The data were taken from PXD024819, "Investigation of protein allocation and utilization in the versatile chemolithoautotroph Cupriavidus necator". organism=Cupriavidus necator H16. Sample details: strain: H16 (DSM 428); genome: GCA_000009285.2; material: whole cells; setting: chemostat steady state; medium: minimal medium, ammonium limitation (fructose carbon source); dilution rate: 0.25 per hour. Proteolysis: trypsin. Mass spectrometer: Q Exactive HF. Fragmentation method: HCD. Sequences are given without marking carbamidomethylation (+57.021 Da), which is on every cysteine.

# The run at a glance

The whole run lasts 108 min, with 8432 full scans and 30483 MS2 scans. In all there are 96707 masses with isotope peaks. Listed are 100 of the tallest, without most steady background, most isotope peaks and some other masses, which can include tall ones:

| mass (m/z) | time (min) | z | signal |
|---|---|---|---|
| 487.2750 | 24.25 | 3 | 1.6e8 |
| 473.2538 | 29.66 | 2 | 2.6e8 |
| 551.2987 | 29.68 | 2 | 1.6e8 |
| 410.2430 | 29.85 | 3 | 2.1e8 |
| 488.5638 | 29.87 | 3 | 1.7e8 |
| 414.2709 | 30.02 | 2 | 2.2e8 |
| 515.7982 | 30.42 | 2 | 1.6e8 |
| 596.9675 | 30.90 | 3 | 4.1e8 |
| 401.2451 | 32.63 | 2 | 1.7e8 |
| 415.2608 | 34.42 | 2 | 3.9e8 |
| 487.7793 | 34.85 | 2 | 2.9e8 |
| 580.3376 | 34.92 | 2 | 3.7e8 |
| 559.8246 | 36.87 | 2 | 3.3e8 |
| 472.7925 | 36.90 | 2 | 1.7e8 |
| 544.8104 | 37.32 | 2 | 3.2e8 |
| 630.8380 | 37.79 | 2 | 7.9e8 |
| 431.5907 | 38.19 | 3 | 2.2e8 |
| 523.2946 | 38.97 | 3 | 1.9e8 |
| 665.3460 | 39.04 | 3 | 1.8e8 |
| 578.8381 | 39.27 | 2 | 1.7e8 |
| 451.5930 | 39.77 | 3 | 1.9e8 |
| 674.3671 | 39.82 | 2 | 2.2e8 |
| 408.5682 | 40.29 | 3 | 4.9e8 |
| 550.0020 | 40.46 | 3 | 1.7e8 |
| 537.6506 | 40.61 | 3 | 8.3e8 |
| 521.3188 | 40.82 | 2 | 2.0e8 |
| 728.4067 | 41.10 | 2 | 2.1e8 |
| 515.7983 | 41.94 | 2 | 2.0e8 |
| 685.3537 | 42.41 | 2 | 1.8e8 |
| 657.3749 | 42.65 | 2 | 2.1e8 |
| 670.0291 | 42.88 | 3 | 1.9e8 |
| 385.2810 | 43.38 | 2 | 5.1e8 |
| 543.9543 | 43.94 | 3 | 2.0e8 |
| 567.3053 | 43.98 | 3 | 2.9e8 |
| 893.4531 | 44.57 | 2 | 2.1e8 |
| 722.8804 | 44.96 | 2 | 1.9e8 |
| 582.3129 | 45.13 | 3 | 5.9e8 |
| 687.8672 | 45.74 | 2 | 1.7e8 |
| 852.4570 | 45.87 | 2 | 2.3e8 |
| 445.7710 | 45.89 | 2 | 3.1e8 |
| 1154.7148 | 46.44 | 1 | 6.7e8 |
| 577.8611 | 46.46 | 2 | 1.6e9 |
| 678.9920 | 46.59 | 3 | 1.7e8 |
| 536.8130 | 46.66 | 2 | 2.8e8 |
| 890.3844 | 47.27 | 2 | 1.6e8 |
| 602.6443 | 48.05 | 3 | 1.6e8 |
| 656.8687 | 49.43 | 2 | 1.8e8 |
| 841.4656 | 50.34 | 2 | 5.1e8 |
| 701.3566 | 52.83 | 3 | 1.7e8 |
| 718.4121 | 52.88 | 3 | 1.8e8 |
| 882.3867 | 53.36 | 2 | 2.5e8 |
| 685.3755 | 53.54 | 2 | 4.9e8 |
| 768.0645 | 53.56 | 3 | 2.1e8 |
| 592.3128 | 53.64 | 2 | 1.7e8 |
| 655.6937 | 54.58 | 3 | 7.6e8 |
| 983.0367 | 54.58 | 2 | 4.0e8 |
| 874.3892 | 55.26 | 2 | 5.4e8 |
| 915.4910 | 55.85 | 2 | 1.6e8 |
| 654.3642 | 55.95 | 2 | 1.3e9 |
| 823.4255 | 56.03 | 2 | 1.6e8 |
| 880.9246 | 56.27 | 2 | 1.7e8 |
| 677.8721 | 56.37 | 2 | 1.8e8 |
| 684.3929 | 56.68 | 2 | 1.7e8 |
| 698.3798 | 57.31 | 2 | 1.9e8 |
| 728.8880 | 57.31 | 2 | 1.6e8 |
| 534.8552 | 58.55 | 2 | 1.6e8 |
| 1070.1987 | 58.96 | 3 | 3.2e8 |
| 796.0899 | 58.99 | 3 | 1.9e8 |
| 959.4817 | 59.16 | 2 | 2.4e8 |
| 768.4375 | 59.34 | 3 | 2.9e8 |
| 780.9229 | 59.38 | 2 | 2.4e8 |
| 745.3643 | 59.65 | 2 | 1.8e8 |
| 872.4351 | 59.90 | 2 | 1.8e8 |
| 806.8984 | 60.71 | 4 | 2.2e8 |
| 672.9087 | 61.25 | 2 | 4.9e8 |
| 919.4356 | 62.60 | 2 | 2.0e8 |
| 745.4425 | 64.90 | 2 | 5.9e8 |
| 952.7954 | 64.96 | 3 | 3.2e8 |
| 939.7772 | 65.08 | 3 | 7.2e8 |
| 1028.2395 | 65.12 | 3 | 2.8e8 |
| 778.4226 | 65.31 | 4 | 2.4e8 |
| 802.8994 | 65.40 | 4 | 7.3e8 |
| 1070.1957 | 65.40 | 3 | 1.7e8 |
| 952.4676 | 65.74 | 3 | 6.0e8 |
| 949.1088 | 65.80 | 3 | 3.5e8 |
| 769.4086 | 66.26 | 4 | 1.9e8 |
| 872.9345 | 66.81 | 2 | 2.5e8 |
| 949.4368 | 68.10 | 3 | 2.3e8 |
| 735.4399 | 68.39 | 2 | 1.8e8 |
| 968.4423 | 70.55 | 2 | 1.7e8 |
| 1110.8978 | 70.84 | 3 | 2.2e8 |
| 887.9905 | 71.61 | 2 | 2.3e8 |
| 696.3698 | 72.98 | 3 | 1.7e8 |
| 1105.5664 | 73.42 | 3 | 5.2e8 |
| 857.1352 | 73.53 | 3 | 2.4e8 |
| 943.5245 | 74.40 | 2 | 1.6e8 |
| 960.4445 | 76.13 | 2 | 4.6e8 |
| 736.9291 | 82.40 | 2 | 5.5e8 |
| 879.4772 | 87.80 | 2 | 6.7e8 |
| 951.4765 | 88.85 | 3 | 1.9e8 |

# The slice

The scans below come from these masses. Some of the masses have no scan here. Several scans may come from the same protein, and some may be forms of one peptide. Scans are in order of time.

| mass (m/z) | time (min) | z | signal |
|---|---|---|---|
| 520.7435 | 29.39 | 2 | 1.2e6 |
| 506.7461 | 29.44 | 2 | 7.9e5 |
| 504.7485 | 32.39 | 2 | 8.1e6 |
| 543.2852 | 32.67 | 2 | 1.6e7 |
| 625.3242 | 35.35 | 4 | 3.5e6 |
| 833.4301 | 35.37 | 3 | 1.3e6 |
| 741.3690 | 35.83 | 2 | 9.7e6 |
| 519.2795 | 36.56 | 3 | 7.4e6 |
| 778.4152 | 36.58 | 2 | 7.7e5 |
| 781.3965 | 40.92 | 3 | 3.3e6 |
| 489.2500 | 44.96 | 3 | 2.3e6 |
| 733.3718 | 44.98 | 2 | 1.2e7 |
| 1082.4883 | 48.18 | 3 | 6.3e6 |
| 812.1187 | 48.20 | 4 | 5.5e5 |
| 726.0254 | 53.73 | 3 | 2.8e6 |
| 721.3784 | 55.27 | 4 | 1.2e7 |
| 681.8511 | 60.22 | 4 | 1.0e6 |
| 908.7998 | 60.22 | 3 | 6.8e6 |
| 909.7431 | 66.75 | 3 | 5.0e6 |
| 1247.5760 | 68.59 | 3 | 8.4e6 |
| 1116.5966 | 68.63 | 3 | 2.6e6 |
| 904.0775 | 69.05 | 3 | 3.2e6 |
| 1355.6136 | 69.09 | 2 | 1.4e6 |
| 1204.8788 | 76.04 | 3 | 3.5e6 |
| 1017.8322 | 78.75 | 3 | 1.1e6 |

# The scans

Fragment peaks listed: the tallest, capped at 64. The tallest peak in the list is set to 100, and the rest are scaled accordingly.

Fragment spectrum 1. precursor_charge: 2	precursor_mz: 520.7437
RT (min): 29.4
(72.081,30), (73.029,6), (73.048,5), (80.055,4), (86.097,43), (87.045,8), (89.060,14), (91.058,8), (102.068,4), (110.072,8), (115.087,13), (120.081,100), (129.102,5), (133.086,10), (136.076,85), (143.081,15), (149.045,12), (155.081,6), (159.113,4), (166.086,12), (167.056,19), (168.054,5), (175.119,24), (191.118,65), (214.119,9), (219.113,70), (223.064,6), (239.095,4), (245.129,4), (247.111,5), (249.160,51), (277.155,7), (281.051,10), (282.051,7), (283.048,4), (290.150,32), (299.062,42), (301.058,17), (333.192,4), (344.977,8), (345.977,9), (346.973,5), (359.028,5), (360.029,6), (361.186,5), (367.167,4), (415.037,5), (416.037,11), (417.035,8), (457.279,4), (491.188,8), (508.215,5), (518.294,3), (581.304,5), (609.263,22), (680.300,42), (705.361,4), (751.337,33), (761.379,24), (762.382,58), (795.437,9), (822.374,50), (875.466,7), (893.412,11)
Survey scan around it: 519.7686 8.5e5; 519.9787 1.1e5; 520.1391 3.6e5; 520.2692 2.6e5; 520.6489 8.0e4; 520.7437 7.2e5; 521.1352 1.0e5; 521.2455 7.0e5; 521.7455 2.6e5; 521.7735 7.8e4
Sequences that fit: {"FAAAATW[Dioxidation]DR": "fair"}
Source protein: Porin (E6A55_12195, A0AAE5ZEM1), if the peptide is right
Labelled peaks:
m/z 115.087: int AA-CO
m/z 120.081: F immonium
m/z 143.081: int AA
m/z 175.119: y1
m/z 191.118: a2
m/z 214.119: int AAA
m/z 219.113: b2
m/z 290.150: b3
m/z 333.192: a4
m/z 361.186: b4
m/z 367.167: y6-H2O 2+
m/z 491.188: y3-NH3
m/z 508.215: y3
m/z 609.263: y4
m/z 680.300: y5
m/z 751.337: b7
m/z 822.374: y7
m/z 893.412: y8

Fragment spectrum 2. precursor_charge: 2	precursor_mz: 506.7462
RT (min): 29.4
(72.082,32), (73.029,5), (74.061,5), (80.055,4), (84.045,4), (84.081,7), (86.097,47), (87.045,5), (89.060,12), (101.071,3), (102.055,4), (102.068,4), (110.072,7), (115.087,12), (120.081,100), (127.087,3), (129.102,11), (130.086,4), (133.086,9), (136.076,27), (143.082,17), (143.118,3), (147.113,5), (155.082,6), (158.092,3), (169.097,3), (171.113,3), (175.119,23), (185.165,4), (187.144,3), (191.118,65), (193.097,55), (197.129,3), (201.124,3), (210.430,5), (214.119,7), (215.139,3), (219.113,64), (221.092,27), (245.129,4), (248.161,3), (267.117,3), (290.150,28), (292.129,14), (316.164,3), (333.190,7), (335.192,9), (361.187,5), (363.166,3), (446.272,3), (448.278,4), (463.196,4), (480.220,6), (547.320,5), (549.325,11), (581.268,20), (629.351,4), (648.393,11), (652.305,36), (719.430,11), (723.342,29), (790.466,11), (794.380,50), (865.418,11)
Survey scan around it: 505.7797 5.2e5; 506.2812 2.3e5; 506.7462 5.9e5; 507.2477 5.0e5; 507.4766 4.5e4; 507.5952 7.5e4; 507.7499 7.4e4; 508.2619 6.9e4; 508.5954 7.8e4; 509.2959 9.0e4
Sequences that fit: {"FAAAATW[Trp->Kynurenin]DR": "fair"}
Source protein: Porin (E6A55_12195, A0AAE5ZEM1), if the peptide is right
Labelled peaks:
m/z 74.061: T immonium
m/z 115.087: int AA-CO
m/z 120.081: F immonium
m/z 143.082: int AA
m/z 158.092: y1-NH3
m/z 175.119: y1
m/z 191.118: a2
m/z 214.119: int AAA
m/z 219.113: b2
m/z 290.150: b3
m/z 292.129: int TW[Trp->Kynurenin]
m/z 333.190: a4
m/z 361.187: b4
m/z 363.166: int ATW[Trp->Kynurenin]
m/z 463.196: y3-NH3
m/z 480.220: y3
m/z 581.268: y4
m/z 652.305: y5
m/z 723.342: b7
m/z 794.380: y7
m/z 865.418: y8

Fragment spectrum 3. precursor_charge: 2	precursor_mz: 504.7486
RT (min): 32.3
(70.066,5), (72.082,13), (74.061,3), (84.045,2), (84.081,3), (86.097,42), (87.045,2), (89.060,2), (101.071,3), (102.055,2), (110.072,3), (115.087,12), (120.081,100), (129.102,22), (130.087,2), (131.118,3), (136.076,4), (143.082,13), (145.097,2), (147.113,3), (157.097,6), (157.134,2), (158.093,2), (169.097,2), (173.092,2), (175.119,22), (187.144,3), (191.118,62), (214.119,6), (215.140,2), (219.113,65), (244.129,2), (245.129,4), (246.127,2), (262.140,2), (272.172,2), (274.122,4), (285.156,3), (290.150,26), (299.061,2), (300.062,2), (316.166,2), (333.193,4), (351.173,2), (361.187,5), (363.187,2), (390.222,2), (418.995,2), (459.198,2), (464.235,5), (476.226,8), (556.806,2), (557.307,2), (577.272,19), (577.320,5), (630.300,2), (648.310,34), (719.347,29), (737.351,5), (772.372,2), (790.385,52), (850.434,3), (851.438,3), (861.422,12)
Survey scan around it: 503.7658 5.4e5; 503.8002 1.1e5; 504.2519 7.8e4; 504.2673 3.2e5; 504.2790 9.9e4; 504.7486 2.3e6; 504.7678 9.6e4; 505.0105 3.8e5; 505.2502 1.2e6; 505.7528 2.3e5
Sequences that fit: {"FAAAATWDR": "firm"}
Source protein: Porin (E6A55_12195, A0AAE5ZEM1)
Labelled peaks:
m/z 74.061: T immonium
m/z 115.087: int AA-CO
m/z 120.081: F immonium
m/z 143.082: int AA
m/z 145.097: int AT-CO
m/z 158.093: y1-NH3
m/z 173.092: int AT
m/z 175.119: y1
m/z 191.118: a2
m/z 214.119: int AAA
m/z 219.113: b2
m/z 244.129: int AAT
m/z 285.156: int AAAA
m/z 290.150: b3
m/z 333.193: a4
m/z 351.173: y6-H2O 2+
m/z 361.187: b4
m/z 459.198: y3-NH3
m/z 476.226: y3
m/z 577.272: y4
m/z 630.300: y5-H2O
m/z 648.310: y5
m/z 719.347: b7
m/z 772.372: y7-H2O
m/z 790.385: y7
m/z 861.422: y8

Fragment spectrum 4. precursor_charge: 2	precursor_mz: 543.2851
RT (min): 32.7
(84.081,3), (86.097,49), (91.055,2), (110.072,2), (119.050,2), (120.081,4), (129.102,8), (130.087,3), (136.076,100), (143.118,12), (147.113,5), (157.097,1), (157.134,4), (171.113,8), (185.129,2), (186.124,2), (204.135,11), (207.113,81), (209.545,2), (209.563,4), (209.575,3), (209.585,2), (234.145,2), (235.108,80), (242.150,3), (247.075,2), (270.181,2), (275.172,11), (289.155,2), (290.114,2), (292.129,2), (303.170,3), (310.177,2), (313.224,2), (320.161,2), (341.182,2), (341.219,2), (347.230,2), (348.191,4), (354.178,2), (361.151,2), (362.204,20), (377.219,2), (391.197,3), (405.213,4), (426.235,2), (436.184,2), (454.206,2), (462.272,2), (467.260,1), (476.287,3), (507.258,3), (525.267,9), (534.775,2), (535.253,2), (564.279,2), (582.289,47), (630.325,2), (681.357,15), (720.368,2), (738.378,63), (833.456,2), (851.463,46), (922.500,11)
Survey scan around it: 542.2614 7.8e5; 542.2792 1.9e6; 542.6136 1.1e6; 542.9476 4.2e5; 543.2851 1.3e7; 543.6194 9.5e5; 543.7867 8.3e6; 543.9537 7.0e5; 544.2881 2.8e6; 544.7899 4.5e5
Sequences that fit: {"YALGVGYSAGK": "firm"}
Source protein: Porin (E6A55_12195, A0AAE5ZEM1)
Labelled peaks:
m/z 84.081: K-NH3 immonium
m/z 86.097: L/I immonium
m/z 129.102: y1-H2O
m/z 130.087: y1-NH3
m/z 136.076: Y immonium
m/z 143.118: int LG-CO
m/z 147.113: y1
m/z 157.097: int GV
m/z 157.134: int AL-CO
m/z 171.113: int LG
m/z 185.129: int AL
m/z 186.124: y2-H2O
m/z 204.135: y2
m/z 207.113: a2
m/z 235.108: b2
m/z 242.150: int ALG
m/z 270.181: int LGV
m/z 275.172: y3
m/z 320.161: int VGY
m/z 341.182: y7 2+
m/z 341.219: int ALGV
m/z 348.191: b3
m/z 362.204: y4
m/z 377.219: a4
m/z 405.213: b4
m/z 426.235: y9 2+
m/z 507.258: y5-H2O
m/z 525.267: y5
m/z 534.775: precursor-NH3 2+
m/z 564.279: y6-H2O
m/z 582.289: y6
m/z 681.357: y7
m/z 720.368: y8-H2O
m/z 738.378: y8
m/z 833.456: y9-H2O
m/z 851.463: y9
m/z 922.500: y10

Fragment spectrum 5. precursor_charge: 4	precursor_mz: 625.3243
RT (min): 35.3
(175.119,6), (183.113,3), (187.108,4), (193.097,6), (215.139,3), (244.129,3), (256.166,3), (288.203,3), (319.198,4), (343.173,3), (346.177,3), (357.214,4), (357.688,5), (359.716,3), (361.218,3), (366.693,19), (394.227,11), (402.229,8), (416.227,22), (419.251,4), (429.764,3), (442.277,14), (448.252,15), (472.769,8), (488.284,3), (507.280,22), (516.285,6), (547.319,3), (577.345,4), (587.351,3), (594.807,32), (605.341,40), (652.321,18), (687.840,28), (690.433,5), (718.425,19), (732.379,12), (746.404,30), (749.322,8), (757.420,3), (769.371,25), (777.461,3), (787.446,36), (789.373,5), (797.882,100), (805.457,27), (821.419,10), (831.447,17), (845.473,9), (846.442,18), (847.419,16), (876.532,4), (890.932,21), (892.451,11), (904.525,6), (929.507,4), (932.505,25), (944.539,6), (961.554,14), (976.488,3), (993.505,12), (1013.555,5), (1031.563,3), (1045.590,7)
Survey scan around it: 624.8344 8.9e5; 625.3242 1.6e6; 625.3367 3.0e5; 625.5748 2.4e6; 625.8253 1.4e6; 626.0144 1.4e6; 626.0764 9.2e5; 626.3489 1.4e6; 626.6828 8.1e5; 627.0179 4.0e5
Sequences that fit: {"RTLAYLSVGYADARN[Deamidated]GQNVSVSR": "firm"}
Source protein: Porin (E6A55_12195, A0AAE5ZEM1)
Labelled peaks:
m/z 175.119: y1
m/z 187.108: int SV
m/z 215.139: int TL
m/z 244.129: int SVG
m/z 343.173: int DAR
m/z 357.214: int LSVG
m/z 359.716: b6 2+
m/z 361.218: y3
m/z 394.227: b7-H2O 2+
m/z 442.277: b4
m/z 448.252: y4
m/z 547.319: y5
m/z 577.345: a5
m/z 594.807: y11 2+
m/z 605.341: b5
m/z 652.321: y12 2+
m/z 687.840: y13 2+
m/z 690.433: a6
m/z 718.425: b6
m/z 769.371: y14 2+
m/z 777.461: a7
m/z 787.446: b7-H2O
m/z 789.373: y15-NH3 2+
m/z 797.882: y15 2+
m/z 805.457: b7
m/z 846.442: y8
m/z 847.419: y16 2+
m/z 876.532: a8
m/z 890.932: y17 2+
m/z 904.525: b8
m/z 961.554: b9
m/z 976.488: b18 2+

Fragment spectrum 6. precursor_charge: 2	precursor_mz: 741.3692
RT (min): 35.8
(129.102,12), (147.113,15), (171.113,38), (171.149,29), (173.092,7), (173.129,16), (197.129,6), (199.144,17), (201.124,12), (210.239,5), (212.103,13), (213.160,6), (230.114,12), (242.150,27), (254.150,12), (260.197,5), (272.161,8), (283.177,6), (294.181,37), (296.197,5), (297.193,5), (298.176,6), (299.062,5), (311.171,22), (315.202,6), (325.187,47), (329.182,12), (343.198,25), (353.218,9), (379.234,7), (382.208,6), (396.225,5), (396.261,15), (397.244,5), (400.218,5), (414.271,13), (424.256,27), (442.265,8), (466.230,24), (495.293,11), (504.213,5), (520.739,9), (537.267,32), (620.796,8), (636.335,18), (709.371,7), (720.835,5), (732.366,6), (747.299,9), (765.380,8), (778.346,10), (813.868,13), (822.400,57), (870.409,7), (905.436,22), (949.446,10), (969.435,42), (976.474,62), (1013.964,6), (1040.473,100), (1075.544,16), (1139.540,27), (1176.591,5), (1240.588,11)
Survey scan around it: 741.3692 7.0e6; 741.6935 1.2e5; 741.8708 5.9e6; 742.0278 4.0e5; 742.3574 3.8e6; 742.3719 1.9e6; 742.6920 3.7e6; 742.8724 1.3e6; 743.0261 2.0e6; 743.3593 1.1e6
Sequences that fit: {"LGATVAM[Oxidation]GEVAGDFK": "firm"}
Source protein: Porin (E6A55_12195, A0AAE5ZEM1)
Labelled peaks:
m/z 129.102: y1-H2O
m/z 147.113: y1
m/z 171.113: b2
m/z 173.092: int AT
m/z 173.129: int TV-CO
m/z 201.124: int TV
m/z 212.103: int GAT-H2O
m/z 230.114: int GAT
m/z 242.150: b3
m/z 254.150: int ATV-H2O
m/z 272.161: int ATV
m/z 294.181: y2
m/z 315.202: a4
m/z 325.187: b4-H2O
m/z 329.182: int GATV
m/z 343.198: b4
m/z 414.271: a5
m/z 424.256: b5-H2O
m/z 442.265: b5
m/z 466.230: y4
m/z 495.293: b6-H2O
m/z 520.739: y10 2+
m/z 537.267: y5
m/z 620.796: y12 2+
m/z 636.335: y6
m/z 709.371: precursor-CH4SO 2+
m/z 732.366: precursor-H2O 2+
m/z 765.380: y7
m/z 822.400: y8
m/z 905.436: y9-CH4SO
m/z 969.435: y9
m/z 976.474: y10-CH4SO
m/z 1040.473: y10
m/z 1075.544: y11-CH4SO
m/z 1139.540: y11
m/z 1176.591: y12-CH4SO
m/z 1240.588: y12

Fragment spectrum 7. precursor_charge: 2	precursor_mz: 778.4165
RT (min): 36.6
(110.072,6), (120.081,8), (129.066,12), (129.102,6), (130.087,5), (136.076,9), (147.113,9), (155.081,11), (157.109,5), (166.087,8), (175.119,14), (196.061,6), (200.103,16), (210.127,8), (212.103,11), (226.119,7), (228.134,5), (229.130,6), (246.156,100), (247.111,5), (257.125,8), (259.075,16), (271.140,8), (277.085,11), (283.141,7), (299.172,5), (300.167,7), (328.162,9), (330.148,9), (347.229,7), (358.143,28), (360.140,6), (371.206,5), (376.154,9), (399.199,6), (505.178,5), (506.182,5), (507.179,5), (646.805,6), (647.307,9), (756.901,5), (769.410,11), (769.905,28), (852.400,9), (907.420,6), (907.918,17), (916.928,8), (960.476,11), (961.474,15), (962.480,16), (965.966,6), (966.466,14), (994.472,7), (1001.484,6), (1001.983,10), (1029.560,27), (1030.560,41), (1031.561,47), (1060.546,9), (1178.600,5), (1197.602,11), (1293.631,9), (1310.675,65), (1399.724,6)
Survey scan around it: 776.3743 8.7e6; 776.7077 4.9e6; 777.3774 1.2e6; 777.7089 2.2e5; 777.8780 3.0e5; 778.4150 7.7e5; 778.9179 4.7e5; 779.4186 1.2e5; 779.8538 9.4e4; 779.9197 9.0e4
Sequences that fit: {"RTLAYLSVGYADAR": "tentative"}
Source protein: Porin (E6A55_12195, A0AAE5ZEM1), if the peptide is right
Labelled peaks:
m/z 136.076: Y immonium
m/z 157.109: y1-H2O
m/z 175.119: y1
m/z 229.130: y2-NH3
m/z 246.156: y2
m/z 769.410: precursor-H2O 2+
m/z 769.905: precursor-NH3 2+
m/z 1178.600: b11-NH3
m/z 1293.631: b12-NH3
m/z 1310.675: b12
m/z 1399.724: y13

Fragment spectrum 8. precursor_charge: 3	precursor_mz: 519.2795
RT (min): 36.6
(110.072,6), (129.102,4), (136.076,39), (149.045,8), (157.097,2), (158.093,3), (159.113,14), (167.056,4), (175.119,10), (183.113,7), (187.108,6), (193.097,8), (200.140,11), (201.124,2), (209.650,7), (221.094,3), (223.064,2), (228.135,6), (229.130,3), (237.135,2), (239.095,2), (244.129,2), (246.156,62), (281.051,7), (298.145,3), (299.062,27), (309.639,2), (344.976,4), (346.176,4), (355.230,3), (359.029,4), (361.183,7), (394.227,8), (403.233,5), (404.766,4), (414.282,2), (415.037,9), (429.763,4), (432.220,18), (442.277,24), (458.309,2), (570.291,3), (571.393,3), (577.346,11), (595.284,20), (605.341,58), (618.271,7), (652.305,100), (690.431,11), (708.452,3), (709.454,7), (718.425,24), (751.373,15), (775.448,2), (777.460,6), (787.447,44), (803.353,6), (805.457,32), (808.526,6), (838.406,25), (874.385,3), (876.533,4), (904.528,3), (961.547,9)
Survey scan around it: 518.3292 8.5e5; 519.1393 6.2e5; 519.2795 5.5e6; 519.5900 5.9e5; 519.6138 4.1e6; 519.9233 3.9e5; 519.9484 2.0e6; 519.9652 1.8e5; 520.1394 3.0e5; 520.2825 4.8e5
Compared with scan 5, the neutral mass is about 942.45 Da lighter. The peaks in common include scan 5's b4, b5, b6, b7, b8, b9 and y1. Moved by the same mass, divided by the ion's charge: scan 5's y14 2+ to 298.145 (y5 2+ here).
Sequences that fit: {"RTLAYLSVGYADAR": "firm"}
Source protein: Porin (E6A55_12195, A0AAE5ZEM1)
Labelled peaks:
m/z 129.102: int VG-CO
m/z 136.076: Y immonium
m/z 157.097: int VG
m/z 158.093: y1-NH3
m/z 159.113: int SV-CO
m/z 175.119: y1
m/z 183.113: int LS-H2O
m/z 187.108: int SV
m/z 193.097: int GY-CO
m/z 201.124: int LS
m/z 221.094: int GY
m/z 229.130: y2-NH3
m/z 244.129: int SVG
m/z 246.156: y2
m/z 298.145: y5 2+
m/z 361.183: y3
m/z 394.227: b7-H2O 2+
m/z 403.233: b7 2+
m/z 414.282: a4
m/z 432.220: y4
m/z 442.277: b4
m/z 595.284: y5
m/z 605.341: b5
m/z 652.305: y6
m/z 690.431: a6
m/z 718.425: b6
m/z 751.373: y7
m/z 777.460: a7
m/z 787.447: b7-H2O
m/z 805.457: b7
m/z 838.406: y8
m/z 876.533: a8
m/z 904.528: b8
m/z 961.547: b9
Probable second peptide in the scan: NIVHLVLAR, charge 2, m/z 517.83; its peaks: b2 228.135, y4 458.309, y5 571.393, b5 577.346, y6 708.452

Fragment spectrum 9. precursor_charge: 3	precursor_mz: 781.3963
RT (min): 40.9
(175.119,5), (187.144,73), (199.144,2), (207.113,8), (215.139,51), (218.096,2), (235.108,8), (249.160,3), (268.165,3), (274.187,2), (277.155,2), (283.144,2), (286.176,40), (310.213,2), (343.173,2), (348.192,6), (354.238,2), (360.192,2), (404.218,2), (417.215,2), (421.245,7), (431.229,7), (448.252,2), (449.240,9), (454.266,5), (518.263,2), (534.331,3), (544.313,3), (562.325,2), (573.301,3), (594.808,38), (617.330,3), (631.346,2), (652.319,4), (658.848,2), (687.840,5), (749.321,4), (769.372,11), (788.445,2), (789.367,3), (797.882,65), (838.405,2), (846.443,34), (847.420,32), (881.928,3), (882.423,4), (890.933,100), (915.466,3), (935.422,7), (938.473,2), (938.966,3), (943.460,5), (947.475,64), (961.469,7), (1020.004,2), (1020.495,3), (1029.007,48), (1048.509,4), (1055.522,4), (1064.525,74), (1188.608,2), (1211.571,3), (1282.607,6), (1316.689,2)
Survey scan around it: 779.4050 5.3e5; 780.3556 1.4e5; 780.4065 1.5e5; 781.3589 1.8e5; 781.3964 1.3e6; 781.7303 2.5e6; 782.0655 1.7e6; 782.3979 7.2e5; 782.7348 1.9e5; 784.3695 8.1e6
Against scan 5, the neutral mass is about 156.10 Da lighter. Recurring here: that scan's y8, y11 2+, y12 2+, y13 2+, y14 2+, y15 2+, y16 2+ and y17 2+. Moved by the same mass: scan 5's b4 to 286.176 (b3 here), b5 to 449.240 (b4 here), b6 to 562.325 (b5 here).
Sequences that fit: {"TLAYLSVGYADARN[Deamidated]GQNVSVSR": "firm"}
Source protein: Porin (E6A55_12195, A0AAE5ZEM1)
Labelled peaks:
m/z 175.119: y1
m/z 187.144: a2
m/z 207.113: int AY-CO
m/z 215.139: b2
m/z 235.108: int AY
m/z 249.160: int YL-CO
m/z 268.165: b3-H2O
m/z 277.155: int YL
m/z 286.176: b3
m/z 343.173: int DAR
m/z 348.192: int LAY
m/z 421.245: a4
m/z 431.229: b4-H2O
m/z 448.252: y4
m/z 449.240: b4
m/z 534.331: a5
m/z 544.313: b5-H2O
m/z 562.325: b5
m/z 594.808: y11 2+
m/z 631.346: b6-H2O
m/z 652.319: y12 2+
m/z 687.840: y13 2+
m/z 769.372: y14 2+
m/z 789.367: y15-NH3 2+
m/z 797.882: y15 2+
m/z 838.405: y16-H2O 2+
m/z 846.443: y8
m/z 847.420: y16 2+
m/z 881.928: y17-H2O 2+
m/z 882.423: y17-NH3 2+
m/z 890.933: y17 2+
m/z 938.473: y18-H2O 2+
m/z 938.966: b18-H2O 2+
m/z 943.460: y9-H2O
m/z 947.475: y18 2+
m/z 961.469: y9
m/z 1020.004: y19-H2O 2+
m/z 1020.495: y19-NH3 2+
m/z 1029.007: y19 2+
m/z 1055.522: y20-H2O 2+
m/z 1064.525: y20 2+
m/z 1188.608: y11

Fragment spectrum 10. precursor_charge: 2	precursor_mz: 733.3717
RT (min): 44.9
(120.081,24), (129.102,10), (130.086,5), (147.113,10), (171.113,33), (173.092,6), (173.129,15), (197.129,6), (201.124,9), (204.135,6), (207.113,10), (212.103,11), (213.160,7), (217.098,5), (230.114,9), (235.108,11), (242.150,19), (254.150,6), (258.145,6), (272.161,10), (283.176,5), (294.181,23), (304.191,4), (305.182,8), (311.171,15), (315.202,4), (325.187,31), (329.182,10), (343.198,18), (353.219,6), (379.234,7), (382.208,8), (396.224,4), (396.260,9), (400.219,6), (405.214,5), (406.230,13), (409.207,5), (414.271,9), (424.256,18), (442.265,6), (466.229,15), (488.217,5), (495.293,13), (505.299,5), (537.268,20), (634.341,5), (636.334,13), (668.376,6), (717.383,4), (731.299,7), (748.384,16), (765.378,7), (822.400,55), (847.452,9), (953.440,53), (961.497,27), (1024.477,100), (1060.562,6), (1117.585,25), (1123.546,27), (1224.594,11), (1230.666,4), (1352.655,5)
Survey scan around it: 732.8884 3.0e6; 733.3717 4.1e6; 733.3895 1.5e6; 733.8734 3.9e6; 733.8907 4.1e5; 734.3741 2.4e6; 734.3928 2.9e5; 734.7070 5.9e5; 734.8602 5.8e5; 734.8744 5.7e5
Compared with scan 6, the neutral mass is about 15.99 Da lighter. Recurring here: that scan's b5, y1, y2, y4, y5, y6, y7 and y8. Moved by the same mass: scan 6's y9 to 953.440, y10 to 1024.477, y11 to 1123.546, y12 to 1224.594.
Sequences that fit: {"LGATVAMGEVAGDFK": "firm"}
Source protein: Porin (E6A55_12195, A0AAE5ZEM1)
Labelled peaks:
m/z 120.081: F immonium
m/z 129.102: y1-H2O
m/z 130.086: y1-NH3
m/z 147.113: y1
m/z 171.113: b2
m/z 173.092: int AT
m/z 173.129: int TV-CO
m/z 201.124: int TV
m/z 212.103: int GAT-H2O
m/z 230.114: int GAT
m/z 242.150: b3
m/z 254.150: int ATV-H2O
m/z 272.161: int ATV
m/z 294.181: y2
m/z 315.202: a4
m/z 325.187: b4-H2O
m/z 329.182: int GATV
m/z 343.198: b4
m/z 409.207: y3
m/z 414.271: a5
m/z 424.256: b5-H2O
m/z 442.265: b5
m/z 466.229: y4
m/z 495.293: b6-H2O
m/z 537.268: y5
m/z 636.334: y6
m/z 765.378: y7
m/z 822.400: y8
m/z 953.440: y9
m/z 1024.477: y10
m/z 1123.546: y11
m/z 1224.594: y12
m/z 1352.655: y14
Probable second peptide in the scan: FSLGVNVNEVTTGK, charge 2, m/z 732.89; its peaks: y2 204.135, b2 235.108, y3 305.182, b4 405.214, y4 406.230, y5 505.299, y6 634.341, y7 748.384, y8 847.452, y9 961.497, y10 1060.562, y11 1117.585, y12 1230.666

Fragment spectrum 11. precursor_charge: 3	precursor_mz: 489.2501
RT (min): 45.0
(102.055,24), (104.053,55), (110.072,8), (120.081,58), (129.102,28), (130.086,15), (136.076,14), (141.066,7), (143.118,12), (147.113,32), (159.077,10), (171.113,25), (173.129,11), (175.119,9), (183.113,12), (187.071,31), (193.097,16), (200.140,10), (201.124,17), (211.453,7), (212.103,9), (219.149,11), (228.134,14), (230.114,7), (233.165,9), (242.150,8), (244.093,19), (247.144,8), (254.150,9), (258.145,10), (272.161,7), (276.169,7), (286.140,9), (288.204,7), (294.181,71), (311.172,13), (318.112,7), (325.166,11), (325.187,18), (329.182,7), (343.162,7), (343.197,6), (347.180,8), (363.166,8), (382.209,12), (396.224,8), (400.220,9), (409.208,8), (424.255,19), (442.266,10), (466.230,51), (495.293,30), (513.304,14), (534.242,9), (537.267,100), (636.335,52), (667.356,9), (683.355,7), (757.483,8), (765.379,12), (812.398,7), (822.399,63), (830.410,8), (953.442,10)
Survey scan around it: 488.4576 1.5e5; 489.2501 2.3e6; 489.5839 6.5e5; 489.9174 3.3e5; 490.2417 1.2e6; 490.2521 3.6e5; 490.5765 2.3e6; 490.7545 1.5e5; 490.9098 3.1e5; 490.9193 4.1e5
The same neutral mass as scan 10, in a different charge state and at about the same time. Shared peaks include scan 10's y2, y3, y4, y5, y6, y7, y8 and y9.
Sequences that fit: {"LGATVAMGEVAGDFK": "firm"}
Source protein: Porin (E6A55_12195, A0AAE5ZEM1)
Labelled peaks:
m/z 102.055: E immonium
m/z 104.053: M immonium
m/z 120.081: F immonium
m/z 129.102: y1-H2O
m/z 130.086: y1-NH3
m/z 143.118: a2
m/z 147.113: y1
m/z 159.077: int GE-CO
m/z 171.113: b2
m/z 173.129: int TV-CO
m/z 183.113: int TV-H2O
m/z 187.071: int GE
m/z 201.124: int TV
m/z 212.103: int GAT-H2O
m/z 228.134: int VAG
m/z 230.114: int GAT
m/z 242.150: b3
m/z 244.093: int AGD
m/z 254.150: int ATV-H2O
m/z 272.161: int ATV
m/z 276.169: y2-H2O
m/z 286.140: int GEV
m/z 294.181: y2
m/z 318.112: int MGE
m/z 325.187: b4-H2O
m/z 329.182: int GATV
m/z 343.162: int VAGD
m/z 343.197: b4
m/z 409.208: y3
m/z 424.255: b5-H2O
m/z 442.266: b5
m/z 466.230: y4
m/z 495.293: b6-H2O
m/z 513.304: b6
m/z 537.267: y5
m/z 636.335: y6
m/z 683.355: b8-H2O
m/z 765.379: y7
m/z 812.398: b9-H2O
m/z 822.399: y8
m/z 830.410: b9
m/z 953.442: y9

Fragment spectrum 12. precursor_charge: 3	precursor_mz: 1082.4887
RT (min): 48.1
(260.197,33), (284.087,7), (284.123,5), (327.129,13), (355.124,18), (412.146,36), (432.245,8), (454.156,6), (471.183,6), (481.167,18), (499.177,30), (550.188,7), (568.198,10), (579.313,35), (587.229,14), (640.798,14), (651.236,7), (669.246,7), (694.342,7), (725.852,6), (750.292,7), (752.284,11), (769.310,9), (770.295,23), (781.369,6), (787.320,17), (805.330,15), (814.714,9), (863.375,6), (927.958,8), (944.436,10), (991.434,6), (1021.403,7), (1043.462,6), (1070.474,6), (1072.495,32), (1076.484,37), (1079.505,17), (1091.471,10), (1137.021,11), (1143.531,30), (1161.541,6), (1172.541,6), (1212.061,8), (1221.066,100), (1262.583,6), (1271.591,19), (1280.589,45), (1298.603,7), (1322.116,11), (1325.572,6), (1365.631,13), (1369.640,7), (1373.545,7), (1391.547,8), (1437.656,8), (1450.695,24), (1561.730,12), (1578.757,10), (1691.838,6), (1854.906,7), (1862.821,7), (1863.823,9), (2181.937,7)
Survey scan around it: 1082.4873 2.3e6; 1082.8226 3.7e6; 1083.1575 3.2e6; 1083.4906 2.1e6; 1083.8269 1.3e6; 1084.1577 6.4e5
Sequences that fit: {"QN[Deamidated]GAGSSTTPADSTDYIQGIHAGASYDFGDLK": "firm"}
Source protein: Porin (E6A55_12195, A0AAE5ZEM1)
Labelled peaks:
m/z 260.197: y2
m/z 284.087: b3-NH3
m/z 284.123: int PAD
m/z 355.124: b4-NH3
m/z 412.146: b5-NH3
m/z 432.245: y4
m/z 499.177: b6-NH3
m/z 579.313: y5
m/z 587.229: int PADSTD
m/z 640.798: y12 2+
m/z 694.342: y6
m/z 725.852: y14 2+
m/z 781.369: y15-NH3 2+
m/z 787.320: b9-H2O
m/z 805.330: b9
m/z 927.958: y17 2+
m/z 944.436: y8
m/z 1043.462: b21-NH3 2+
m/z 1072.495: y10
m/z 1076.484: precursor-H2O 3+
m/z 1079.505: y20 2+
m/z 1137.021: y21 2+
m/z 1143.531: y11
m/z 1172.541: y22 2+
m/z 1212.061: y23-H2O 2+
m/z 1221.066: y23 2+
m/z 1262.583: y12-H2O
m/z 1271.591: y24 2+
m/z 1280.589: y12
m/z 1322.116: y25 2+
m/z 1325.572: b27-NH3 2+
m/z 1365.631: y26 2+
m/z 1373.545: b15-H2O
m/z 1391.547: b15
m/z 1437.656: y28 2+
m/z 1450.695: y14
m/z 1561.730: y15-NH3
m/z 1578.757: y15
m/z 1691.838: y16
m/z 1854.906: y17

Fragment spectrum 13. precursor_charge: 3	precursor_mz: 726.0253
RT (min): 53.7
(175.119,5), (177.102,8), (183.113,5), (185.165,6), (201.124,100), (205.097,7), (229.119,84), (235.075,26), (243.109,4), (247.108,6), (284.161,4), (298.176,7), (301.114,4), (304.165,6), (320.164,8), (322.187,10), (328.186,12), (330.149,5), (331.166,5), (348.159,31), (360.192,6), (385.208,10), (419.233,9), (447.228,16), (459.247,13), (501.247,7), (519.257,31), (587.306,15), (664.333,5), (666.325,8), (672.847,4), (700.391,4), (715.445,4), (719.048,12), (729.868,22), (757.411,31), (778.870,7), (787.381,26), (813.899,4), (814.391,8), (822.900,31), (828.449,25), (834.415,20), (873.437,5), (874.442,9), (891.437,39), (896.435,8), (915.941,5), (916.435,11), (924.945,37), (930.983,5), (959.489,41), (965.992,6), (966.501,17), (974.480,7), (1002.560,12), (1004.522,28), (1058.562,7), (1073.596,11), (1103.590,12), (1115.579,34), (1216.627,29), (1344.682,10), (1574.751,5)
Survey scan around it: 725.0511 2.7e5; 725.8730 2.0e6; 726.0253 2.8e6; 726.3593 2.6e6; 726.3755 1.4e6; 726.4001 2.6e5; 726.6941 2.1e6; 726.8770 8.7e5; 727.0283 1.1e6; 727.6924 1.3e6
Sequences that fit: {"DLVGFAN[Deamidated]NQTGVMAGLQHRF": "good", "DLVGFANN[Deamidated]QTGVMAGLQHRF": "speculative"}
The doubt is over which residue is modified.
Source protein: Porin (E6A55_12195, A0AAE5ZEM1)
Labelled peaks (top candidate):
m/z 177.102: int GF-CO
m/z 201.124: a2
m/z 205.097: int GF
m/z 229.119: b2
m/z 243.109: int NQ
m/z 301.114: int AN[Deamidated]N
m/z 304.165: int VGF
m/z 322.187: y2
m/z 328.186: b3
m/z 385.208: b4
m/z 459.247: y3
m/z 587.306: y4
m/z 664.333: y12-NH3 2+
m/z 672.847: y12 2+
m/z 700.391: y5
m/z 729.868: y13 2+
m/z 757.411: y6
m/z 778.870: y14-NH3 2+
m/z 787.381: y14 2+
m/z 813.899: y15-H2O 2+
m/z 814.391: y15-NH3 2+
m/z 822.900: y15 2+
m/z 828.449: y7
m/z 896.435: y16 2+
m/z 915.941: y17-H2O 2+
m/z 916.435: y17-NH3 2+
m/z 924.945: y17 2+
m/z 959.489: y8
m/z 974.480: y18 2+
m/z 1058.562: y9
m/z 1115.579: y10
m/z 1216.627: y11
m/z 1344.682: y12

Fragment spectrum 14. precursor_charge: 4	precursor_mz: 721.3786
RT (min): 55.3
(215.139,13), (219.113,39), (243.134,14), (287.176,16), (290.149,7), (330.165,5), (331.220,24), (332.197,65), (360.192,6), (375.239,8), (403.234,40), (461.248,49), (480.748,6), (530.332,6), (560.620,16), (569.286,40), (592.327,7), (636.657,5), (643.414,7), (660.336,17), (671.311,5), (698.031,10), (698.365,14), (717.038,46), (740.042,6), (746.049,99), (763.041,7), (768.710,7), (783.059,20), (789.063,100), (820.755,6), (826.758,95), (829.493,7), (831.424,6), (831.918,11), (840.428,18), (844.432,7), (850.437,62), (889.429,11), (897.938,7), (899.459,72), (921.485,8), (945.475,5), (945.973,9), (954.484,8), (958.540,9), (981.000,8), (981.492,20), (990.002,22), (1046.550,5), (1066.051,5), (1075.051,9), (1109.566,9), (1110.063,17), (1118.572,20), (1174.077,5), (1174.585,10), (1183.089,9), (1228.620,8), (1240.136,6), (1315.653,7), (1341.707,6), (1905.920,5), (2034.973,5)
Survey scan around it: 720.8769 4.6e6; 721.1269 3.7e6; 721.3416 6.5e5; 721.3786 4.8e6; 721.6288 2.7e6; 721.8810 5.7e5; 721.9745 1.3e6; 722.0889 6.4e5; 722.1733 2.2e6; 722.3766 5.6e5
Sequences that fit: {"AIFALESGIAIDTGRLDTDNTLFDRR at M+2": "firm"}
Source protein: Porin (E6A55_12195, A0AAE5ZEM1)
Labelled peaks:
m/z 215.139: int TL
m/z 219.113: int FA
m/z 243.134: int LE
m/z 330.165: int LES
m/z 331.220: y2
m/z 332.197: b3
m/z 375.239: a4
m/z 403.234: b4
m/z 461.248: y7 2+
m/z 560.620: y14 3+
m/z 569.286: y9 2+
m/z 636.657: y16 3+
m/z 660.336: y17 3+
m/z 698.031: y18 3+
m/z 698.365: y18 3+ M+1
m/z 717.038: y19 3+
m/z 746.049: y20 3+
m/z 789.063: y21 3+
m/z 826.758: y22 3+
m/z 831.424: y14-H2O 2+
m/z 831.918: y14-NH3 2+
m/z 840.428: y14 2+
m/z 850.437: y23 3+
m/z 889.429: y15-NH3 2+
m/z 897.938: y15 2+
m/z 899.459: y24 3+
m/z 921.485: y7
m/z 945.475: y16-H2O 2+
m/z 945.973: y16-NH3 2+
m/z 954.484: y16 2+
m/z 981.000: y17-H2O 2+
m/z 981.492: y17-NH3 2+
m/z 990.002: y17 2+
m/z 1046.550: y18 2+
m/z 1066.051: y19-H2O 2+
m/z 1075.051: y19 2+
m/z 1109.566: y20-H2O 2+
m/z 1110.063: y20-NH3 2+
m/z 1118.572: y20 2+
m/z 1174.077: y21-H2O 2+
m/z 1174.585: y21-NH3 2+
m/z 1183.089: y21 2+
m/z 1341.707: b14-H2O

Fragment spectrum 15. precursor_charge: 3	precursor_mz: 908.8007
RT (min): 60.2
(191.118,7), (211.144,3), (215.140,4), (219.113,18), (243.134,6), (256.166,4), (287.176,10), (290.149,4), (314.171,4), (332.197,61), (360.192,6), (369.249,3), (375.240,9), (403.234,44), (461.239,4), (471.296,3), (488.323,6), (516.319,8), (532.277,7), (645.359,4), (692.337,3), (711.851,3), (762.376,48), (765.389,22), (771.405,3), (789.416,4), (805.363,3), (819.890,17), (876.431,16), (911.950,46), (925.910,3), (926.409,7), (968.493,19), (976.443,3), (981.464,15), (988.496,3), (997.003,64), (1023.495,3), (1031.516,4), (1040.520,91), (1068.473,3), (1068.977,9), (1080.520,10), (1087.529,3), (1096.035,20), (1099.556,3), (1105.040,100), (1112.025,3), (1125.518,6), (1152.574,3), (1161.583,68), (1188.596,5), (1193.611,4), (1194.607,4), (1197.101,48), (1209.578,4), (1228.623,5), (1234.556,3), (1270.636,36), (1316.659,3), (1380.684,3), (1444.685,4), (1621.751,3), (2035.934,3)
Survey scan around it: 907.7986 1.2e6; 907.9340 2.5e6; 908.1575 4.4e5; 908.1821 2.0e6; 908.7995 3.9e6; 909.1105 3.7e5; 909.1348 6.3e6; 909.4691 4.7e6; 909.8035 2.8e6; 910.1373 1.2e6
Sequences that fit: {"AIFALESGIAIDTGRLDTDNTLFDR": "firm"}
Source protein: Porin (E6A55_12195, A0AAE5ZEM1)
Labelled peaks:
m/z 215.140: int TL
m/z 219.113: y3 2+
m/z 243.134: int LE
m/z 290.149: y2
m/z 314.171: int ALE
m/z 332.197: b3
m/z 375.240: a4
m/z 403.234: b4
m/z 461.239: int FALE
m/z 488.323: a5
m/z 516.319: b5
m/z 645.359: b6
m/z 711.851: y12 2+
m/z 762.376: y13 2+
m/z 765.389: y6
m/z 771.405: b8-H2O
m/z 789.416: b8
m/z 819.890: y14 2+
m/z 876.431: y15 2+
m/z 911.950: y16 2+
m/z 968.493: y17 2+
m/z 981.464: y8
m/z 988.496: y18-NH3 2+
m/z 997.003: y18 2+
m/z 1031.516: y19-H2O 2+
m/z 1040.520: y19 2+
m/z 1096.035: y20-H2O 2+
m/z 1105.040: y20 2+
m/z 1152.574: y21-H2O 2+
m/z 1161.583: y21 2+
m/z 1188.596: y22-NH3 2+
m/z 1197.101: y22 2+
m/z 1209.578: y10
m/z 1270.636: y23 2+
m/z 1621.751: y14-NH3

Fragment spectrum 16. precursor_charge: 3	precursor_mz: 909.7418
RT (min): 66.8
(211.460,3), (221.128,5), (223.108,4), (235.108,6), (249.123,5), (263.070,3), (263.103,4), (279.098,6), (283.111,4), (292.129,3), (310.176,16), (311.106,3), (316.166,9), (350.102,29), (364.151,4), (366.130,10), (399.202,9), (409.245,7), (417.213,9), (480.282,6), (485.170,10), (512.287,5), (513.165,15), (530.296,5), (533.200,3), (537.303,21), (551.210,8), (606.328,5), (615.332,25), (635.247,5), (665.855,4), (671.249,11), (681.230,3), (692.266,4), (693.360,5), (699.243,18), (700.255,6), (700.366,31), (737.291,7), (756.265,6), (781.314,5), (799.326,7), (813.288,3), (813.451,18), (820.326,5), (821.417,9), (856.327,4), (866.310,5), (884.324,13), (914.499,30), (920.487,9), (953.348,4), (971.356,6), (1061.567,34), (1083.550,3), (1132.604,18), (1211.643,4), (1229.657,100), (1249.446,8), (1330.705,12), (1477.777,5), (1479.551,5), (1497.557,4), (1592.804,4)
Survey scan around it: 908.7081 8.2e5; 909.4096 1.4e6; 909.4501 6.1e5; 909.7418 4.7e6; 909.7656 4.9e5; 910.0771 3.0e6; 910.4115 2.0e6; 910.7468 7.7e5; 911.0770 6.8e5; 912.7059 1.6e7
Sequences that fit: {"SDM[Oxidation]YWGGASYDFTPAFTLYGAVYK at M+1": "firm"}
Source protein: Porin (E6A55_12195, A0AAE5ZEM1)
Labelled peaks:
m/z 221.128: int FT-CO
m/z 235.108: int DF-CO
m/z 249.123: int FT
m/z 263.070: int DM[Oxidation]
m/z 263.103: int DF
m/z 279.098: int YD
m/z 283.111: int M[Oxidation]Y-CO
m/z 292.129: int YGA
m/z 310.176: y2
m/z 311.106: int M[Oxidation]Y
m/z 316.166: int PAF
m/z 350.102: b3
m/z 364.151: int DFT
m/z 366.130: int SYD
m/z 409.245: y3
m/z 417.213: int FTPA
m/z 480.282: y4
m/z 485.170: a4
m/z 513.165: b4
m/z 530.296: int PAFTL
m/z 537.303: y5
m/z 606.328: y11-H2O 2+
m/z 615.332: y11 2+
m/z 635.247: b5-CH4SO
m/z 665.855: y12 2+
m/z 671.249: a5
m/z 681.230: b5-H2O
m/z 692.266: b6-CH4SO
m/z 693.360: int PAFTLY
m/z 699.243: b5
m/z 700.366: y6
m/z 756.265: b6
m/z 813.288: b7
m/z 813.451: y7
m/z 820.326: b8-CH4SO
m/z 856.327: a8
m/z 866.310: b8-H2O
m/z 884.324: b8
m/z 914.499: y8
m/z 953.348: b9-H2O
m/z 971.356: b9
m/z 1061.567: y9
m/z 1132.604: y10
m/z 1211.643: y11-H2O
m/z 1229.657: y11
m/z 1249.446: b11
m/z 1330.705: y12
m/z 1477.777: y13
m/z 1479.551: b13-H2O
m/z 1497.557: b13
m/z 1592.804: y14

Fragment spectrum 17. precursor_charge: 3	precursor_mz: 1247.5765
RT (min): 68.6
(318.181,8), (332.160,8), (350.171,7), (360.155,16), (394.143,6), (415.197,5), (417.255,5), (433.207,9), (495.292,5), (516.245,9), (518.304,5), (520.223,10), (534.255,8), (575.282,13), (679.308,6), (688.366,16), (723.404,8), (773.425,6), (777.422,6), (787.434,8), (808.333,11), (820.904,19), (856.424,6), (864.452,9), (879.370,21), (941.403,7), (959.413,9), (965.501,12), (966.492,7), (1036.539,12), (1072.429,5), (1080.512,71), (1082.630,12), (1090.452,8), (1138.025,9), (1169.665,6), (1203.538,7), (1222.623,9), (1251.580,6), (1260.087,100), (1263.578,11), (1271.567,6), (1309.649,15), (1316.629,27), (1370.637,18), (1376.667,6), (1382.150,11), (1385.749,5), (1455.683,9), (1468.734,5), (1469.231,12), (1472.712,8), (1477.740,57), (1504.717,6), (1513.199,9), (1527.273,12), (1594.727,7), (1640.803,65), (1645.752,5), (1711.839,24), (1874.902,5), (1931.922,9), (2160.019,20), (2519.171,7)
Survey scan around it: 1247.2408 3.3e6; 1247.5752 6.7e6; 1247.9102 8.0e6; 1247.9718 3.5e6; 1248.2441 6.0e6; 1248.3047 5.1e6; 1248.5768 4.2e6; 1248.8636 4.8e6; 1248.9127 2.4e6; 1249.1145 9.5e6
Sequences that fit: {"TFTTTYDFMLPFDPMGYAPAYSWATSSTATGGRK at M+1": "firm"}
Source protein: Porin (E6A55_12195, A0AAE5ZEM1)
Labelled peaks:
m/z 332.160: b3-H2O
m/z 350.171: b3
m/z 360.155: int PFD
m/z 394.143: int DFM
m/z 417.255: y4
m/z 433.207: b4-H2O
m/z 518.304: y5
m/z 520.223: int PMGYA
m/z 534.255: b5-H2O
m/z 777.422: y8
m/z 820.904: y16 2+
m/z 856.424: y17 2+
m/z 864.452: y9
m/z 959.413: b8-H2O
m/z 965.501: y10
m/z 1036.539: y11
m/z 1080.512: y21 2+
m/z 1090.452: b9-H2O
m/z 1138.025: y22 2+
m/z 1203.538: b10-H2O
m/z 1222.623: y12
m/z 1251.580: y24-NH3 2+
m/z 1260.087: y24 2+
m/z 1309.649: y13
m/z 1316.629: y25 2+
m/z 1382.150: y26 2+
m/z 1455.683: y27 2+
m/z 1472.712: y14
m/z 1513.199: y28 2+
m/z 1594.727: y29 2+
m/z 1640.803: y16
m/z 1711.839: y17
m/z 1874.902: y18
m/z 1931.922: y19
m/z 2160.019: y21
m/z 2519.171: y24

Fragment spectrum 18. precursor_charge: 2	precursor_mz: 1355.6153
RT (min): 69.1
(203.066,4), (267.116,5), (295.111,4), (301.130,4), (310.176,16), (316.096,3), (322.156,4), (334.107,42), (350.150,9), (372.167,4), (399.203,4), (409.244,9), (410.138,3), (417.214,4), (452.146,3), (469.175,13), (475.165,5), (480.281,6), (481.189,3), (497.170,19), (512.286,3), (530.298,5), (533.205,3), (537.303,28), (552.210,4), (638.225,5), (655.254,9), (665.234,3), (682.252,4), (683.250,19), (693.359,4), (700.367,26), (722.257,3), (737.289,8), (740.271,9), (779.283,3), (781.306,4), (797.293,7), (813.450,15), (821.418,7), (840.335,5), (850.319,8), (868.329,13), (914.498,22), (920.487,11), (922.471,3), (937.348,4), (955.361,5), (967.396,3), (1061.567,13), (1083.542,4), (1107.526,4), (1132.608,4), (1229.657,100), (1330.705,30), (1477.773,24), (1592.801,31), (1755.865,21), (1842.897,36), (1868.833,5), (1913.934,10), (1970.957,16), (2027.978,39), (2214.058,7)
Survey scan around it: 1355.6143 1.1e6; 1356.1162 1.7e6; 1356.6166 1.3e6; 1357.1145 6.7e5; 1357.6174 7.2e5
Sequences that fit: {"SDMYWGGASYDFTPAFTLYGAVYK": "firm"}
Source protein: Porin (E6A55_12195, A0AAE5ZEM1)
Labelled peaks:
m/z 203.066: b2
m/z 267.116: int MY-CO
m/z 295.111: int MY
m/z 301.130: int WGG
m/z 310.176: y2
m/z 316.096: b3-H2O
m/z 322.156: int YW-CO
m/z 334.107: b3
m/z 350.150: int YW
m/z 372.167: int WGGA
m/z 409.244: y3
m/z 410.138: int DMY
m/z 417.214: int FTPA
m/z 469.175: a4
m/z 480.281: y4
m/z 481.189: int MYW
m/z 497.170: b4
m/z 530.298: int PAFTL
m/z 537.303: y5
m/z 655.254: a5
m/z 665.234: b5-H2O
m/z 683.250: b5
m/z 693.359: int PAFTLY
m/z 700.367: y6
m/z 722.257: b6-H2O
m/z 740.271: b6
m/z 779.283: b7-H2O
m/z 797.293: b7
m/z 813.450: y7
m/z 840.335: a8
m/z 850.319: b8-H2O
m/z 868.329: b8
m/z 914.498: y8
m/z 937.348: b9-H2O
m/z 955.361: b9
m/z 1061.567: y9
m/z 1107.526: y20 2+
m/z 1132.608: y10
m/z 1229.657: y11
m/z 1330.705: y12
m/z 1477.773: y13
m/z 1592.801: y14
m/z 1755.865: y15
m/z 1842.897: y16
m/z 1913.934: y17
m/z 1970.957: y18
m/z 2027.978: y19
m/z 2214.058: y20

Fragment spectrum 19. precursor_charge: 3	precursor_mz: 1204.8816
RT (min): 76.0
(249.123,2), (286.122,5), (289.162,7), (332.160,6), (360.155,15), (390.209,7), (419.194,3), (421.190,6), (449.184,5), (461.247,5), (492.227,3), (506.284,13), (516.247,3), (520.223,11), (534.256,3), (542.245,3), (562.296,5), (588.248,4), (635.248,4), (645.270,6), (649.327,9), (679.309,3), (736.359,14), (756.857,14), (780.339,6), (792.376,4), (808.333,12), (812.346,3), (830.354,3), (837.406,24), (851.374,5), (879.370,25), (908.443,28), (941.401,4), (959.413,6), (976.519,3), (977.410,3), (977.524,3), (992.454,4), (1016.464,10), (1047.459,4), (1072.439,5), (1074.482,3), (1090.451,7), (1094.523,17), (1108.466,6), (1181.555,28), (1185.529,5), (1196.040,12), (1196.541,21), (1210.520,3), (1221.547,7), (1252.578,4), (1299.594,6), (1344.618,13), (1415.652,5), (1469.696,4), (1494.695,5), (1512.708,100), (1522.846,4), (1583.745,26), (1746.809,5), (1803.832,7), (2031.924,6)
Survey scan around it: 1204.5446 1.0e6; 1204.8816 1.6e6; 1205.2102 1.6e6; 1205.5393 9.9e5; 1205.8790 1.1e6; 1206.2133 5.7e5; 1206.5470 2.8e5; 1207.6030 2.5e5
Sequences that fit: {"TFTTTYDFMLPFDPMGYAPAYSWATSSTATGGR at M+1": "firm"}
Source protein: Porin (E6A55_12195, A0AAE5ZEM1)
Labelled peaks:
m/z 249.123: b2
m/z 286.122: int PMG
m/z 289.162: y3
m/z 332.160: b3-H2O
m/z 360.155: int PFD
m/z 390.209: y4
m/z 419.194: int PAYS
m/z 449.184: int PMGY
m/z 461.247: y5
m/z 520.223: int PMGYA
m/z 534.256: b5-H2O
m/z 562.296: y6
m/z 588.248: int PFDPM
m/z 645.270: int PFDPMG
m/z 649.327: y7
m/z 736.359: y8
m/z 756.857: y15 2+
m/z 792.376: y16 2+
m/z 812.346: b7-H2O
m/z 830.354: b7
m/z 837.406: y9
m/z 908.443: y10
m/z 959.413: b8-H2O
m/z 1016.464: y20 2+
m/z 1090.451: b9-H2O
m/z 1094.523: y11
m/z 1108.466: b9
m/z 1181.555: y12
m/z 1196.040: y23 2+
m/z 1196.541: y23 2+ M+1
m/z 1221.547: b10
m/z 1252.578: y24 2+
m/z 1344.618: y13
m/z 1415.652: y14
m/z 1494.695: y15-H2O
m/z 1512.708: y15
m/z 1583.745: y16
m/z 1746.809: y17
m/z 1803.832: y18
m/z 2031.924: y20

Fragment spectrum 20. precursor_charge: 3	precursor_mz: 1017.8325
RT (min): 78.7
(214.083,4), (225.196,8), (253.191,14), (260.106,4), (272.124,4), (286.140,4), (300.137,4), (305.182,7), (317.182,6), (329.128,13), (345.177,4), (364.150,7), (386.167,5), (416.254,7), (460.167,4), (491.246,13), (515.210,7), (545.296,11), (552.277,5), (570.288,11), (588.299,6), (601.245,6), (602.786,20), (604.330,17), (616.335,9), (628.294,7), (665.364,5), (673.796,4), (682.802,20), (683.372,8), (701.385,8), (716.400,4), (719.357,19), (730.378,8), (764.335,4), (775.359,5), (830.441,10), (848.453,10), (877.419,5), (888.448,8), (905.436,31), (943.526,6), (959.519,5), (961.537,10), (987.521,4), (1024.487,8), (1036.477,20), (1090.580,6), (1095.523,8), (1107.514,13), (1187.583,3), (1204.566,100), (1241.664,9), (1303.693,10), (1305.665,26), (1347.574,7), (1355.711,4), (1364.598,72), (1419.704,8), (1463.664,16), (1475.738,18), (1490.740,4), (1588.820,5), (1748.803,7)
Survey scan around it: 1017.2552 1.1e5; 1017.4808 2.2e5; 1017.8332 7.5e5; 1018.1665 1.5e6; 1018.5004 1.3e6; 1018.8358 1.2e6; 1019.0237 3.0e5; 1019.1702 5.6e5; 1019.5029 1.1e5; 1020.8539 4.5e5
Sequences that fit: none found

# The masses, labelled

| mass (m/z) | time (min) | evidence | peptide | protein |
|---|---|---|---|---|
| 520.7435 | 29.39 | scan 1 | FAAAATW[Dioxidation]DR (uncertain) | Porin (A0AAE5ZEM1), if the peptide is right |
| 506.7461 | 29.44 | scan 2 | FAAAATW[Trp->Kynurenin]DR (uncertain) | Porin (A0AAE5ZEM1), if the peptide is right |
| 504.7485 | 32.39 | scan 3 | FAAAATWDR | Porin (A0AAE5ZEM1) |
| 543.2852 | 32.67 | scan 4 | YALGVGYSAGK | Porin (A0AAE5ZEM1) |
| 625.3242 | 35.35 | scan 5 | RTLAYLSVGYADARN[Deamidated]GQNVSVSR | Porin (A0AAE5ZEM1) |
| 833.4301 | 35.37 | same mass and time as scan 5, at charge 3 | RTLAYLSVGYADARN[Deamidated]GQNVSVSR | Porin (A0AAE5ZEM1) |
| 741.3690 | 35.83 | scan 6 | LGATVAM[Oxidation]GEVAGDFK | Porin (A0AAE5ZEM1) |
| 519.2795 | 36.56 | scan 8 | RTLAYLSVGYADAR | Porin (A0AAE5ZEM1) |
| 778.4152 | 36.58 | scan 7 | RTLAYLSVGYADAR (uncertain) | Porin (A0AAE5ZEM1), if the peptide is right |
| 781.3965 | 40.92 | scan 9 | TLAYLSVGYADARN[Deamidated]GQNVSVSR | Porin (A0AAE5ZEM1) |
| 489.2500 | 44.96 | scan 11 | LGATVAMGEVAGDFK | Porin (A0AAE5ZEM1) |
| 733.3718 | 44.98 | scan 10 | LGATVAMGEVAGDFK | Porin (A0AAE5ZEM1) |
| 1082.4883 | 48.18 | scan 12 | QN[Deamidated]GAGSSTTPADSTDYIQGIHAGASYDFGDLK | Porin (A0AAE5ZEM1) |
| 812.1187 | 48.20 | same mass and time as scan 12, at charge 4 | QN[Deamidated]GAGSSTTPADSTDYIQGIHAGASYDFGDLK | Porin (A0AAE5ZEM1) |
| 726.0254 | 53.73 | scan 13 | DLVGFAN[Deamidated]NQTGVMAGLQHRF (site uncertain) | Porin (A0AAE5ZEM1) |
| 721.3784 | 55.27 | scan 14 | AIFALESGIAIDTGRLDTDNTLFDRR at M+2 | Porin (A0AAE5ZEM1) |
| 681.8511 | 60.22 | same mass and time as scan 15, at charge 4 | AIFALESGIAIDTGRLDTDNTLFDR | Porin (A0AAE5ZEM1) |
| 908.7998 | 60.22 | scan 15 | AIFALESGIAIDTGRLDTDNTLFDR | Porin (A0AAE5ZEM1) |
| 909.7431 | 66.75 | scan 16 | SDM[Oxidation]YWGGASYDFTPAFTLYGAVYK at M+1 | Porin (A0AAE5ZEM1) |
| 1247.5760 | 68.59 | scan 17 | TFTTTYDFMLPFDPMGYAPAYSWATSSTATGGRK at M+1 | Porin (A0AAE5ZEM1) |
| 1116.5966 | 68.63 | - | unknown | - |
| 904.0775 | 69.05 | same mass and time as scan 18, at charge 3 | SDMYWGGASYDFTPAFTLYGAVYK | Porin (A0AAE5ZEM1) |
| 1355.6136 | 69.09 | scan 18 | SDMYWGGASYDFTPAFTLYGAVYK | Porin (A0AAE5ZEM1) |
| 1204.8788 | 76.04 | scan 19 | TFTTTYDFMLPFDPMGYAPAYSWATSSTATGGR at M+1 | Porin (A0AAE5ZEM1) |
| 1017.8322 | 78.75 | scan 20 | unknown | - |

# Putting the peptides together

- Scans 3, 4, 5, 6, 8, 9, 10, 11, 12, 13, 14, 15, 16, 17, 18 and 19: 13 peptides of Porin (E6A55_12195, A0AAE5ZEM1). These scans cover residues 74-99, 116-149, 171-185, 190-241, 262-285 and 310-352 of its 352 residues. Scans 1, 2 and 7 may belong here too.